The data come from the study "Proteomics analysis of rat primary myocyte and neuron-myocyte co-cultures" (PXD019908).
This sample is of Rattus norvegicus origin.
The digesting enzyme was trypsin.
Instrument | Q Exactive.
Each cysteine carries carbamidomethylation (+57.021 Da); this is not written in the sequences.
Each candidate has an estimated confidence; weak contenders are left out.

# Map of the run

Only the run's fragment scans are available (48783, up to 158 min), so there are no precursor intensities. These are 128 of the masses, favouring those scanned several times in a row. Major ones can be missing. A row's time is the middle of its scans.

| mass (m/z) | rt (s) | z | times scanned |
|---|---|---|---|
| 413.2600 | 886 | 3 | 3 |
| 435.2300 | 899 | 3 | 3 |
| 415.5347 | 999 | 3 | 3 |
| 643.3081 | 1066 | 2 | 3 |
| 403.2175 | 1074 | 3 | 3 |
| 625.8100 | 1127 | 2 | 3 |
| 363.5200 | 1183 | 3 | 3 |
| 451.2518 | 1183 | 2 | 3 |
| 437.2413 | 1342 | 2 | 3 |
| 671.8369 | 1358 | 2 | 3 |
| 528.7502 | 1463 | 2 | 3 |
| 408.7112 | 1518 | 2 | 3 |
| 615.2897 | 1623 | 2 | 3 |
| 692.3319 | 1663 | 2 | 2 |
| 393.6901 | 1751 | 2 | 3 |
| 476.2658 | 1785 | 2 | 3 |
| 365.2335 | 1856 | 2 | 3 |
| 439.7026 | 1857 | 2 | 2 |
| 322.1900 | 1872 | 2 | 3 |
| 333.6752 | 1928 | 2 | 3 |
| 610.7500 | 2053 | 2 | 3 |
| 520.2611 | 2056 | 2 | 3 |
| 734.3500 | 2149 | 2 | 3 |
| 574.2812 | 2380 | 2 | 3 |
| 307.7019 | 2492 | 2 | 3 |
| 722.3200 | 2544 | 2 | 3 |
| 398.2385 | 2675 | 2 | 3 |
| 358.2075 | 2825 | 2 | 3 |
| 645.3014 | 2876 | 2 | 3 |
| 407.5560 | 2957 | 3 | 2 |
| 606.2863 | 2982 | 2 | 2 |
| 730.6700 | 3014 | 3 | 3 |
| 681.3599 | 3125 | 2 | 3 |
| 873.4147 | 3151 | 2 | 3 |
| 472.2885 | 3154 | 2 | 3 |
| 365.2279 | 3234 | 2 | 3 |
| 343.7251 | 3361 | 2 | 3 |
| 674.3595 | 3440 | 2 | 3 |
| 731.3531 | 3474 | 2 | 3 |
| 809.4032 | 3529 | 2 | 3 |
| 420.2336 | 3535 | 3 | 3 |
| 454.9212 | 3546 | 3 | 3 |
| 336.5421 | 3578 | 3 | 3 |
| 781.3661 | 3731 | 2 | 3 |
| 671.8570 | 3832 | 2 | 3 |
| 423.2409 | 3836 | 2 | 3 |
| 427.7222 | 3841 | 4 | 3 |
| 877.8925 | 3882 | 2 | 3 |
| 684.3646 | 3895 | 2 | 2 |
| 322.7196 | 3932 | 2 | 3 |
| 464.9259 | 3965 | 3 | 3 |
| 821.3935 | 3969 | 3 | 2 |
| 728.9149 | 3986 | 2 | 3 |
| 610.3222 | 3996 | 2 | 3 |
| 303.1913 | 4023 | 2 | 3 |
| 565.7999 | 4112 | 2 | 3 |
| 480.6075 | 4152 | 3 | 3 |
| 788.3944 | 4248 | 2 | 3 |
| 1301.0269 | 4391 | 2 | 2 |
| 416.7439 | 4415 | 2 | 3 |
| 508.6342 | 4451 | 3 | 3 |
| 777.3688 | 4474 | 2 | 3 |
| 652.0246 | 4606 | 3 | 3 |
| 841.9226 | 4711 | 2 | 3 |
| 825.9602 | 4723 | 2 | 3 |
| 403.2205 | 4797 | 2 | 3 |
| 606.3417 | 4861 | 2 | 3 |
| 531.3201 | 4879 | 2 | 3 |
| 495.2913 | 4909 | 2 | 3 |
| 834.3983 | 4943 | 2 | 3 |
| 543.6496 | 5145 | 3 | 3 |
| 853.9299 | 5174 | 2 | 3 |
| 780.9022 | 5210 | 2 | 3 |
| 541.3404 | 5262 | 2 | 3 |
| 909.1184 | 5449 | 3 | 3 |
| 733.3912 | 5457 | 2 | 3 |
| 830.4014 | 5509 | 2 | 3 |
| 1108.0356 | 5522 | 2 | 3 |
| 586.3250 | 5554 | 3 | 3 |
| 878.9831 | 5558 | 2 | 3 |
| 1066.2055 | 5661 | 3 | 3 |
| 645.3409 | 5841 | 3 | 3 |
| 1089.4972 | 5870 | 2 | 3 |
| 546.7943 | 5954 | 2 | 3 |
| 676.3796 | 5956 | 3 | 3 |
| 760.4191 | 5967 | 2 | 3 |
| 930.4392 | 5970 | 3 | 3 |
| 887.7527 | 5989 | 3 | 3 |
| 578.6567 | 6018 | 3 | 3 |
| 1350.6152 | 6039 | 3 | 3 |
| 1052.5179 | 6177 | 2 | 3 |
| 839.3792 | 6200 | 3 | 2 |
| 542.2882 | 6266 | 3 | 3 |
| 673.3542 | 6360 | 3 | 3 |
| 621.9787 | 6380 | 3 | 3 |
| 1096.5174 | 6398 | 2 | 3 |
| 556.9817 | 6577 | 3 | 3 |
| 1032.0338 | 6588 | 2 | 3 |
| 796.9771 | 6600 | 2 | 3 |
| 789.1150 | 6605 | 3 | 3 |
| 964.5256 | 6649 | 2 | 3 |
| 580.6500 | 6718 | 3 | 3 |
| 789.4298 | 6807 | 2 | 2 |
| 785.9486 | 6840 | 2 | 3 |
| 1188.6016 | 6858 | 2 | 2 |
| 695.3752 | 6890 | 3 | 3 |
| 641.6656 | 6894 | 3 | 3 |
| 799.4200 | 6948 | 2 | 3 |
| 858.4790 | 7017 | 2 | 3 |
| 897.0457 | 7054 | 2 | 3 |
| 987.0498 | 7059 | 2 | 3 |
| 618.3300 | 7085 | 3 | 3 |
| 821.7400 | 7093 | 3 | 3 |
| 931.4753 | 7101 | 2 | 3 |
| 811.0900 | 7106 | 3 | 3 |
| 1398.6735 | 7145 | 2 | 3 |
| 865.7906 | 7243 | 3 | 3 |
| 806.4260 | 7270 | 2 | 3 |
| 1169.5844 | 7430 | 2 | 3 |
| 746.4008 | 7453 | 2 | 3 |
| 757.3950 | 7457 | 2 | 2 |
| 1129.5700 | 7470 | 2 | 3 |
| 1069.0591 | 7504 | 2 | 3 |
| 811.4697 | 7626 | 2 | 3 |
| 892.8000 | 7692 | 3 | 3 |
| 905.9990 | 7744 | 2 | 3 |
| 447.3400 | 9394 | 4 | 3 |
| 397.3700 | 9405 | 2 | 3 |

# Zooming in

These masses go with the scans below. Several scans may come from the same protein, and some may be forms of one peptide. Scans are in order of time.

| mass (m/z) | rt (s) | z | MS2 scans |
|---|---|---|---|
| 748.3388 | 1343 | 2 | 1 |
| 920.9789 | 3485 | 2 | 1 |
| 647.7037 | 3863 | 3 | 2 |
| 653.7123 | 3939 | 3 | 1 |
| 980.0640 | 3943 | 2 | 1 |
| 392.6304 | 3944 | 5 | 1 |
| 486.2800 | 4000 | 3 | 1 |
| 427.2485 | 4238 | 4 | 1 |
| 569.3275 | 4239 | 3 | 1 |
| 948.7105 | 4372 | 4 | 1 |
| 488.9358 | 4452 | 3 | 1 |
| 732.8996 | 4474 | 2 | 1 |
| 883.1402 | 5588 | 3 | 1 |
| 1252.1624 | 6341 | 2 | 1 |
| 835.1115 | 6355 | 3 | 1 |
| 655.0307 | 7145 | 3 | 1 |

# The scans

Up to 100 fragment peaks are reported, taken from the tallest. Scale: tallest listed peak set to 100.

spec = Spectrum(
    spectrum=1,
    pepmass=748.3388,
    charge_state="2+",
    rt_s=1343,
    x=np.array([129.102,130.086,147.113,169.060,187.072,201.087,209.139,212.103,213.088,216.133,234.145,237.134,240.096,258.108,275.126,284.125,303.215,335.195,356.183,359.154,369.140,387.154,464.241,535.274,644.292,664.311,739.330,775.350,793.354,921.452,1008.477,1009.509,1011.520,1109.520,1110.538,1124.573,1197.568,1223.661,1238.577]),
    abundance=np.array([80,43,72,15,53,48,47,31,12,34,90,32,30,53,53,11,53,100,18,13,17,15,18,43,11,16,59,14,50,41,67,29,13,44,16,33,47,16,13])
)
Interpreted peaks:
- y1 +K, 147.113
- y2 +S, 234.145
- y3 +T, 335.195
- y4 +E, 464.241
- y5 +A, 535.274
- y6 +E, 664.311
- y7 +E, 793.354
- y8 +K, 921.452
- y9 +S, 1008.477
- y10 +T, 1109.520
- y11 +E, 1238.577
- b2 +EG, 187.072
- b3 +A, 258.108
- b4 +E, 387.154
- y1-H2O, 129.102
- y1-NH3, 130.086
- y2-H2O, 216.133
- y7-H2O, 775.350
- b2-H2O, 169.060
- b3-H2O, 240.096
- b4-H2O, 369.140
- a4, 359.154
- prec-H2O++, 739.330
- int AE, 201.087
Call: EGAETSKEEAETSK (99%)

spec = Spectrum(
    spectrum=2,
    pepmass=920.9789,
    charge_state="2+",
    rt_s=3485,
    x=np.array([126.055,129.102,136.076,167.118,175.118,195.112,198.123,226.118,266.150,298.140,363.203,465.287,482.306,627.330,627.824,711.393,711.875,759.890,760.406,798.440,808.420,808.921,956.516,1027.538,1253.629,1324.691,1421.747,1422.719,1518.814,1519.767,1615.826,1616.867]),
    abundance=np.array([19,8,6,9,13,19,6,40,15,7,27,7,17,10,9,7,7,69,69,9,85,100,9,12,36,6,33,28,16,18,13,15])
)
Interpreted peaks:
- y1 +R, 175.118
- y4 +PPL, 482.306
- y8, 798.440
- y10 +SA, 956.516
- y11 +A, 1027.538
- y13 +PE, 1253.629
- y13++, 627.330
- y14 +A, 1324.691
- y15 +P, 1421.747
- y16 +P, 1518.814
- y16++, 759.890
- y17 +P, 1615.826
- y17++, 808.420
- b2 +PQ, 226.118
- y4-NH3, 465.287
- a2, 198.123
- int PP-CO, 167.118
- int PP, 195.112
- int PPA, 266.150
- int APE, 298.140
- int PPPA, 363.203
- y17++ isotope, 808.921
Call: PQPPPAPEASASASAPPLR (99%)

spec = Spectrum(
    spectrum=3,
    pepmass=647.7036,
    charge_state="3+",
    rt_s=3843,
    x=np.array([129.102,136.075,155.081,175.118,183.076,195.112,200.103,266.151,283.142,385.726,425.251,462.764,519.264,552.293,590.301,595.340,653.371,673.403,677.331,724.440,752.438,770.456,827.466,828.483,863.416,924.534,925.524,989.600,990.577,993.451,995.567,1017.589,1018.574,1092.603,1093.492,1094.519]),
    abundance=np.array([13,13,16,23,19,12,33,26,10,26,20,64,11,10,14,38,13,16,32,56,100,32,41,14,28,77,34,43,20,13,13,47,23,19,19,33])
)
Interpreted peaks:
- y1 +R, 175.118
- y6, 673.403
- y7 +P, 770.456
- y7++, 385.726
- y8 +G, 827.466
- y9 +P, 924.534
- y9++, 462.764
- y10 +A, 995.567
- y11 +P, 1092.603
- y12++ +P, 595.340
- b6, 653.371
- b7 +V, 752.438
- b8++ +P, 425.251
- b10 +PA, 1017.589
- int PG, 155.081
- int PP, 195.112
- int PPA, 266.151
- int PGQ, 283.142
Call: LQSRPAVPPAPGPGQVTLR (99%)

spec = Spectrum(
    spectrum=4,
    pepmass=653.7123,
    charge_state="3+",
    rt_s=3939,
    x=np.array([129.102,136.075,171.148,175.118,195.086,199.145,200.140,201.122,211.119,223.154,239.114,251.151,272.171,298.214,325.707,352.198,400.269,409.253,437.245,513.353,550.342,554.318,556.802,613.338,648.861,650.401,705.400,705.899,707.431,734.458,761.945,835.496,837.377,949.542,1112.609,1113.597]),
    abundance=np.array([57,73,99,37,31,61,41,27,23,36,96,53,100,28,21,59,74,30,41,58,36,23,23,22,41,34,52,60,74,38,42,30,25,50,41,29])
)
Interpreted peaks:
- y1 +R, 175.118
- y2 +P, 272.171
- y3 +K, 400.269
- y4 +I, 513.353
- y5 +H, 650.401
- y5++, 325.707
- y6 +G, 707.431
- y7 +Q, 835.496
- y8 +N, 949.542
- y9 +Y, 1112.609
- y9++, 556.802
- y10++ +L, 613.338
- y11++ +A, 648.861
- y12++ +L, 705.400
- y13++ +L, 761.945
- b2 +VV, 199.145
- b4 +TH, 437.245
- b5 +L, 550.342
- b7 +LA, 734.458
- b10-NH3++, 554.318
- a2, 171.148
- a4, 409.253
- int GH, 195.086
- int VT, 201.122
- int TH-CO, 211.119
- int HL-CO, 223.154
- int TH, 239.114
- int HL, 251.151
- int LLA, 298.214
- int THL, 352.198
- immonium Y, 136.075
- y12++ isotope, 705.899
Call: VVTHLLALYNQGHIKPR (99%)

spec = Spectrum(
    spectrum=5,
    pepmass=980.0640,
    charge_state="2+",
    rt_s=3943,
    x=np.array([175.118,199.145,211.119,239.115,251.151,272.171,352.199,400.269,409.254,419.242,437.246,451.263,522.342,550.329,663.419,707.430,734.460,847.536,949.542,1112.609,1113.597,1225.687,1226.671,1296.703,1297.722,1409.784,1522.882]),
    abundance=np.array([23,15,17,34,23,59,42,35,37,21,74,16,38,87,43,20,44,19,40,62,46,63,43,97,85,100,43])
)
Same neutral mass as scan 4, in a different charge state and at about the same time. Recurring here: that scan's b5, b7, y1, y2, y3, y6, y8 and y9.
Interpreted peaks:
- y1 +R, 175.118
- y2 +P, 272.171
- y3 +K, 400.269
- y6 +GHI, 707.430
- y8 +NQ, 949.542
- y9 +Y, 1112.609
- y10 +L, 1225.687
- y11 +A, 1296.703
- y12 +L, 1409.784
- y13 +L, 1522.882
- b2 +VV, 199.145
- b4 +TH, 437.246
- b5 +L, 550.329
- b6 +L, 663.419
- b7 +A, 734.460
- b8 +L, 847.536
- b4-H2O, 419.242
- a4, 409.254
- a5, 522.342
- int TH-CO, 211.119
- int TH, 239.115
- int HL, 251.151
- int THL, 352.199
- int VTHL, 451.263
Call: VVTHLLALYNQGHIKPR (99%)

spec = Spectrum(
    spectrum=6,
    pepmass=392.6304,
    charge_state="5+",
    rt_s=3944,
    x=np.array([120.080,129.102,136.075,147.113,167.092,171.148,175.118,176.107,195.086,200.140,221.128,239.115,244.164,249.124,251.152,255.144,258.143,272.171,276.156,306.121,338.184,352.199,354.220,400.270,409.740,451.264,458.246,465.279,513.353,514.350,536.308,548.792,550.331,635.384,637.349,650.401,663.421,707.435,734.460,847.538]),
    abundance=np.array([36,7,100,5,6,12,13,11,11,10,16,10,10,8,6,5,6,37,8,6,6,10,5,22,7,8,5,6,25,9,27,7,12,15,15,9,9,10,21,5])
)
The same neutral mass as scan 4, in a different charge state and at about the same time. The peaks in common include scan 4's b5, b7, y1, y2, y3, y4, y5 and y6.
Interpreted peaks:
- y1 +R, 175.118
- y2 +P, 272.171
- y3 +K, 400.270
- y4 +I, 513.353
- y5 +H, 650.401
- y6 +G, 707.435
- y6++, 354.220
- b5, 550.331
- b6 +L, 663.421
- b7 +A, 734.460
- b8 +L, 847.538
- y2-NH3, 255.144
- y7-NH3++, 409.740
- a2, 171.148
- int GH-CO, 167.092
- int GH, 195.086
- int TH, 239.115
- int HL, 251.152
- int VTH, 338.184
- int THL, 352.199
- int VTHL, 451.264
- immonium Y, 136.075
Call: VVTHLLALYNQGHIKPR (99%)

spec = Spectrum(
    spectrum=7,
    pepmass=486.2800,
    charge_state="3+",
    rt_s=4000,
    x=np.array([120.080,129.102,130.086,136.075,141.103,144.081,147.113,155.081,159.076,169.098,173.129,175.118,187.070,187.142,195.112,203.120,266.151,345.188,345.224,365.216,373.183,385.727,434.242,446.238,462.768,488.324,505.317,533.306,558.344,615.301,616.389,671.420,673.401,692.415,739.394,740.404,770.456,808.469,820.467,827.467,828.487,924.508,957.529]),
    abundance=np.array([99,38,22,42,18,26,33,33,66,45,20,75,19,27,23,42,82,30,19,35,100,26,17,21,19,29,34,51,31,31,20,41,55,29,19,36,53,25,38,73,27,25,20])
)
Against scan 3, the neutral mass is about 484.27 Da lighter. The peaks in common include that scan's y1, y6, y7, y7++, y8 and y9++. Moved by the same mass: that scan's b6 to 169.098 (b2 here), b10 to 533.306 (b6 here).
Interpreted peaks:
- y1 +R, 175.118
- y4 +VTL, 488.324
- y5 +Q, 616.389
- y6 +G, 673.401
- y7 +P, 770.456
- y7++, 385.727
- y8 +G, 827.467
- y9++ +P, 462.768
- b2 +PA, 169.098
- b4 +VP, 365.216
- b6 +PA, 533.306
- a2, 141.103
- a6, 505.317
- int PPA, 266.151
Call: PAVPPAPGPGQVTLR (98%)

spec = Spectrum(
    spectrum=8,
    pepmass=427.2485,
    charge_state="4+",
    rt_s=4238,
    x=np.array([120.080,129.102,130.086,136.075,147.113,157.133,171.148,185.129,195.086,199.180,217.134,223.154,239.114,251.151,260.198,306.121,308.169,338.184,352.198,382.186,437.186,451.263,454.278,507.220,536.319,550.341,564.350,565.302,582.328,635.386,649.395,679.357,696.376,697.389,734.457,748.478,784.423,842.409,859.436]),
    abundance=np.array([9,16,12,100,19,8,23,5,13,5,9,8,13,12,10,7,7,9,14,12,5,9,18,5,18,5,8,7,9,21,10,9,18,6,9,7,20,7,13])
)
Relative to scan 5, this peptide measures about 253.15 Da lighter. Shared peaks include that scan's b5 and b7. Moved by the same mass: scan 5's y6 to 454.278 (y4 here).
Interpreted peaks:
- y1 +K, 147.113
- y2 +I, 260.198
- y4 +GH, 454.278
- y5 +Q, 582.328
- y6 +N, 696.376
- y7 +Y, 859.436
- b5, 550.341
- b7 +LA, 734.457
- y1-H2O, 129.102
- y1-NH3, 130.086
- y5-NH3, 565.302
- y6-NH3, 679.357
- y7-NH3, 842.409
- a2, 171.148
- int LA-CO, 157.133
- int LA, 185.129
- int GH, 195.086
- int HL-CO, 223.154
- int TH, 239.114
- int HL, 251.151
- int VTH, 338.184
- int THL, 352.198
- int NQGH, 437.186
- immonium Y, 136.075
Call: VVTHLLALYNQGHIK (99%)

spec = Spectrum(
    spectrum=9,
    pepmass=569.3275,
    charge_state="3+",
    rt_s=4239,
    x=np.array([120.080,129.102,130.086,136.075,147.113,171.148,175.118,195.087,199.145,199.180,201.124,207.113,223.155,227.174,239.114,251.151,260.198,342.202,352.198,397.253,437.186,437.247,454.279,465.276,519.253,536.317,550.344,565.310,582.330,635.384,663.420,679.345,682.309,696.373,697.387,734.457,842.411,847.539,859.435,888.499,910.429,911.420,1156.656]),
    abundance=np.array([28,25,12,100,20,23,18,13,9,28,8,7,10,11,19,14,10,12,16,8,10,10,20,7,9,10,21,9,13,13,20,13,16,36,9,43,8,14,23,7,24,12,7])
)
Same neutral mass as scan 8, in a different charge state and at about the same time. The peaks in common include that scan's b5, b7, y1, y2, y4, y5, y6 and y7.
Interpreted peaks:
- y1 +K, 147.113
- y2 +I, 260.198
- y3 +H, 397.253
- y4 +G, 454.279
- y5 +Q, 582.330
- y6 +N, 696.373
- y7 +Y, 859.435
- y10 +LAL, 1156.656
- b2 +VV, 199.145
- b4 +TH, 437.247
- b5 +L, 550.344
- b6 +L, 663.420
- b7 +A, 734.457
- b8 +L, 847.539
- y1-H2O, 129.102
- y1-NH3, 130.086
- y5-NH3, 565.310
- y6-NH3, 679.345
- y7-NH3, 842.411
- a2, 171.148
- int GH, 195.087
- int LL-CO, 199.180
- int VT, 201.124
- int HL-CO, 223.155
- int LL, 227.174
- int TH, 239.114
- int HL, 251.151
- int THL, 352.198
- int NQGH, 437.186
- int LYNQ, 519.253
- immonium Y, 136.075
Call: VVTHLLALYNQGHIK (99%)

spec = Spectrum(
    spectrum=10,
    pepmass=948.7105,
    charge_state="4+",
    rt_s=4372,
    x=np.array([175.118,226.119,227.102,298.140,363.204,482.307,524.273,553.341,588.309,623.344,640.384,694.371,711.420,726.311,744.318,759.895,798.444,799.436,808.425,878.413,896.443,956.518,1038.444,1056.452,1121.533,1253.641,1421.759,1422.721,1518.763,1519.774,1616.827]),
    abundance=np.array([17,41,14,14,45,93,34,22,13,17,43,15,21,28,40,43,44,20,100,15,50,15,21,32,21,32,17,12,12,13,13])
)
Compared with scan 2, this peptide measures about 1950.87 Da heavier. The peaks in common include that scan's y1, y4, y8, y10, y13, y15, y16++ and y17++.
Interpreted peaks:
- y1 +R, 175.118
- y4 +PPL, 482.307
- y5 +A, 553.341
- y6 +S, 640.384
- y7 +A, 711.420
- y8 +S, 798.444
- y10 +SA, 956.518
- y13 +PEA, 1253.641
- y15 +PA, 1421.759
- y16 +P, 1518.763
- y16++, 759.895
- y17++ +P, 808.425
- b9, 744.318
- b12 +PSQ, 1056.452
- y6-NH3, 623.344
- b9-H2O, 726.311
- b12-H2O, 1038.444
- int QP, 226.119
- int PE, 227.102
- int APE, 298.140
- int PPPA, 363.204
- int PPTVE, 524.273
- int PQPPPA, 588.309
- y16 isotope, 1519.774
Call: AETGAGEGAPSQPPTVEVASDPQPPPAPEASASASAPPLR (90%)

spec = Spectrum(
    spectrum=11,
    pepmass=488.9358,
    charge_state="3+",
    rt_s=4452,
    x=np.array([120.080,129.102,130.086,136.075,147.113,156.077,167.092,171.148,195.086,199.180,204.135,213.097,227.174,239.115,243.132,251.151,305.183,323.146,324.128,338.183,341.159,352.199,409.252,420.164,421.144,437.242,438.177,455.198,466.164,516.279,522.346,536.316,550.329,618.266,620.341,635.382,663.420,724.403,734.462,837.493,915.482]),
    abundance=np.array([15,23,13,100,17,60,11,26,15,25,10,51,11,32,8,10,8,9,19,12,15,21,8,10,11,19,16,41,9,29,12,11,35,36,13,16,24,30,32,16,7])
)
Against scan 9, the neutral mass is about 241.18 Da lighter. The peaks in common include that scan's b6 and b7. Shifted by that mass: that scan's y3 to 156.077 (y1 here), y4 to 213.097 (y2 here), y5 to 341.159 (y3 here), y6 to 455.198 (y4 here), y7 to 618.266 (y5 here).
Interpreted peaks:
- y1 +H, 156.077
- y2 +G, 213.097
- y3 +Q, 341.159
- y4 +N, 455.198
- y5 +Y, 618.266
- y8 +LAL, 915.482
- b5, 550.329
- b6 +L, 663.420
- b7 +A, 734.462
- y2-H2O, 195.086
- y3-H2O, 323.146
- y3-NH3, 324.128
- y4-NH3, 438.177
- a2, 171.148
- int LL-CO, 199.180
- int LL, 227.174
- int TH, 239.115
- int HL, 251.151
- int VTH, 338.183
- int THL, 352.199
- immonium Y, 136.075
Call: VVTHLLALYNQGH (99%)

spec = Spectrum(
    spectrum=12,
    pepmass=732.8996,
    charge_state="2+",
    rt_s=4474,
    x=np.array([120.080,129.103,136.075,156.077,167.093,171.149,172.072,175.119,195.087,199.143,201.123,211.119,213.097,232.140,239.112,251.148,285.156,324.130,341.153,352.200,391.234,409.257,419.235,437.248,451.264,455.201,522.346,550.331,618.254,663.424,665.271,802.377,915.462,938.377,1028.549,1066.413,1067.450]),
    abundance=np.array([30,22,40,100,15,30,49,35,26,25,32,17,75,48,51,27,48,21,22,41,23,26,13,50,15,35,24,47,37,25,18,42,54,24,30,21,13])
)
Same neutral mass as scan 11, in a different charge state and at about the same time. Shared peaks include scan 11's b5, b6, y1, y2, y3, y4, y5 and y8.
Interpreted peaks:
- y1 +H, 156.077
- y2 +G, 213.097
- y3 +Q, 341.153
- y4 +N, 455.201
- y5 +Y, 618.254
- y7 +AL, 802.377
- y8 +L, 915.462
- y9 +L, 1028.549
- b2 +VV, 199.143
- b4 +TH, 437.248
- b5 +L, 550.331
- b6 +L, 663.424
- y2-H2O, 195.087
- y3-NH3, 324.130
- b4-H2O, 419.235
- a2, 171.149
- int VT, 201.123
- int TH-CO, 211.119
- int TH, 239.112
- int HL, 251.148
- int VTHL, 451.264
- immonium Y, 136.075
Call: VVTHLLALYNQGH (99%)

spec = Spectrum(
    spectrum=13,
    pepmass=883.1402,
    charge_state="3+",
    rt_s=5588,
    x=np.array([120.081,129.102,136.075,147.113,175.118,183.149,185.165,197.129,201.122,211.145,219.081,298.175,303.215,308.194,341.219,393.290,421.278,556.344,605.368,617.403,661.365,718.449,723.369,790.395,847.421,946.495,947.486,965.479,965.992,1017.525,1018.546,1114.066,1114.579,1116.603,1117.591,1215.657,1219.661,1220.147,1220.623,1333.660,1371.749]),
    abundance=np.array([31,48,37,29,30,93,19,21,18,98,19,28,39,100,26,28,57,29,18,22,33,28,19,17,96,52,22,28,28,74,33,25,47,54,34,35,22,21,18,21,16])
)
Interpreted peaks:
- y1 +K, 147.113
- y2 +R, 303.215
- y6, 661.365
- y7 +E, 790.395
- y8 +G, 847.421
- y9 +V, 946.495
- y10 +A, 1017.525
- y11 +V, 1116.603
- y12 +V, 1215.657
- y14 +GV, 1371.749
- y20++, 965.479
- y23++ +PVT, 1114.066
- b2 +LP, 211.145
- b3 +P, 308.194
- b4 +L, 421.278
- b6 +PV, 617.403
- b7 +T, 718.449
- b14, 1333.660
- y1-H2O, 129.102
- a2, 183.149
- int PV, 197.129
- int VT, 201.122
- int PVT, 298.175
Call: LPPLPVTPGM(ox)EGAGVVVAVGEGVSDRK (98%)

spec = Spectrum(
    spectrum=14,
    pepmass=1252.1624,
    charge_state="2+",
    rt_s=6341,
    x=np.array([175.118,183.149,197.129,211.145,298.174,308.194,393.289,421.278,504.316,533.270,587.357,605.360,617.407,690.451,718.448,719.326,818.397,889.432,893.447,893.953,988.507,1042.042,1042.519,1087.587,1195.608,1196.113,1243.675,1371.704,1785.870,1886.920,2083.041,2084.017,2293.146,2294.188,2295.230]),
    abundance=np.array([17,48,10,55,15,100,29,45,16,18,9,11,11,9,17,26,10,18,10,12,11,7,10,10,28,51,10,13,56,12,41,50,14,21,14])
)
Against scan 13, the neutral mass is about 144.09 Da lighter. Recurring here: scan 13's b2, b3, b4, b6 and b7. Moved by the same mass, divided by the ion's charge: scan 13's y20++ to 893.447 (y19++ here), y23++ to 1042.042 (y22++ here).
Interpreted peaks:
- y1 +R, 175.118
- y5, 533.270
- y7 +GE, 719.326
- y8 +V, 818.397
- y9 +A, 889.432
- y10 +V, 988.507
- y11 +V, 1087.587
- y13 +GV, 1243.675
- y15 +GA, 1371.704
- y19, 1785.870
- y19++, 893.447
- y20 +T, 1886.920
- y22 +PV, 2083.041
- y22++, 1042.042
- y24 +PL, 2293.146
- y25++ +P, 1195.608
- b2 +LP, 211.145
- b3 +P, 308.194
- b4 +L, 421.278
- b6 +PV, 617.407
- b7 +T, 718.448
- a2, 183.149
- a7, 690.451
- int PV, 197.129
- int PVT, 298.174
- int PPLPV, 504.316
- int PPLPVT, 605.360
- y19++ isotope, 893.953
- y25++ isotope, 1196.113
Call: LPPLPVTPGMEGAGVVVAVGEGVSDR (99%)

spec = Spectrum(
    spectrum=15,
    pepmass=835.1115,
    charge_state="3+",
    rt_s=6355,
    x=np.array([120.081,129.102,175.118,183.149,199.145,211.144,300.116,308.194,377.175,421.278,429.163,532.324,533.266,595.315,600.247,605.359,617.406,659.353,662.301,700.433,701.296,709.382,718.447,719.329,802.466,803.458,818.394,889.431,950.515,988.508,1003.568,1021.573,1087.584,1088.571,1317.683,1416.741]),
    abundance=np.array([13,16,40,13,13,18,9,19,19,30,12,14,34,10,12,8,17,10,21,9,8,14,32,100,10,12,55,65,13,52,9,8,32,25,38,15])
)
Same neutral mass as scan 14, in a different charge state and at about the same time. The peaks in common include that scan's b7, y1, y5, y7, y8, y9, y10 and y11.
Interpreted peaks:
- y1 +R, 175.118
- y3 +SD, 377.175
- y5 +GV, 533.266
- y6 +E, 662.301
- y7 +G, 719.329
- y8 +V, 818.394
- y9 +A, 889.431
- y10 +V, 988.508
- y11 +V, 1087.584
- b2 +LP, 211.144
- b3 +P, 308.194
- b4 +L, 421.278
- b6 +PV, 617.406
- b7 +T, 718.447
- b10 +PGM, 1003.568
- b14, 1317.683
- b15 +V, 1416.741
- b7-H2O, 700.433
- a2, 183.149
- int VV, 199.145
- int PPLPVT, 605.359
Call: LPPLPVTPGMEGAGVVVAVGEGVSDR (98%)

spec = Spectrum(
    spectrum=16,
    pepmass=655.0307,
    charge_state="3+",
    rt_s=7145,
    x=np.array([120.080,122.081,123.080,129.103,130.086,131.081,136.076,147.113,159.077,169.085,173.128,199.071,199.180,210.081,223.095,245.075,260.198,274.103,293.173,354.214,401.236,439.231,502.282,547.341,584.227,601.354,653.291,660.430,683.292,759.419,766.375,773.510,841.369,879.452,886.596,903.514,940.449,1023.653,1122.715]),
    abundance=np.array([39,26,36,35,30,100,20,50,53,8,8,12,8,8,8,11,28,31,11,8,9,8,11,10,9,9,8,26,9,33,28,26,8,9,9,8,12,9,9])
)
Interpreted peaks:
- y1 +K, 147.113
- y2 +L, 260.198
- y5 +SSL, 547.341
- y6 +L, 660.430
- y7 +I, 773.510
- y8 +L, 886.596
- y9 +H, 1023.653
- y10 +V, 1122.715
- b2 +SA, 159.077
- b3 +D, 274.103
- b8, 841.369
- b9 +V, 940.449
- y1-H2O, 129.103
- y1-NH3, 130.086
- a2, 131.081
- int DE, 245.075
- int ILSS, 401.236
- int TTHV, 439.231
Call: SADETTHVVHLILSSLLK (99%)

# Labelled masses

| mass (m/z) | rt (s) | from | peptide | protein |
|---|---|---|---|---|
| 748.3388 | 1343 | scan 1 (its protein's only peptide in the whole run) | EGAETSKEEAETSK | Mgarp (rests on one peptide) |
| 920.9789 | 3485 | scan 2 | PQPPPAPEASASASAPPLR | Vat1 |
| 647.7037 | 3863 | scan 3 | LQSRPAVPPAPGPGQVTLR | Vat1 |
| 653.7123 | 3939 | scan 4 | VVTHLLALYNQGHIKPR | Vat1 |
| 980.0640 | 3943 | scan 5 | VVTHLLALYNQGHIKPR | Vat1 |
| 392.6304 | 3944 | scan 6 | VVTHLLALYNQGHIKPR | Vat1 |
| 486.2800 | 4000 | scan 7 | PAVPPAPGPGQVTLR | Vat1 |
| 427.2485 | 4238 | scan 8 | VVTHLLALYNQGHIK | Vat1 |
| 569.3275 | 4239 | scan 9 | VVTHLLALYNQGHIK | Vat1 |
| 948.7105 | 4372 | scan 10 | AETGAGEGAPSQPPTVEVASDPQPPPAPEASASASAPPLR | Vat1 |
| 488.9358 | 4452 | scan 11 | VVTHLLALYNQGH | Vat1 |
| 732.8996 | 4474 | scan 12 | VVTHLLALYNQGH | Vat1 |
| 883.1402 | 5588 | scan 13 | LPPLPVTPGM(ox)EGAGVVVAVGEGVSDRK | Vat1 |
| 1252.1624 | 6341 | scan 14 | LPPLPVTPGMEGAGVVVAVGEGVSDR | Vat1 |
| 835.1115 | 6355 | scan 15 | LPPLPVTPGMEGAGVVVAVGEGVSDR | Vat1 |
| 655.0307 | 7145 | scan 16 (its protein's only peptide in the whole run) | SADETTHVVHLILSSLLK | Rnf213 (rests on one peptide) |

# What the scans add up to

- Scans 2, 3, 4, 5, 6, 7, 8, 9, 10, 11, 12, 13, 14 and 15: 9 peptides of Synaptic vesicle membrane protein VAT-1 homolog (Vat1, Q3MIE4). These scans cover residues 21-60, 75-93, 114-140 and 352-368 of its 404 residues.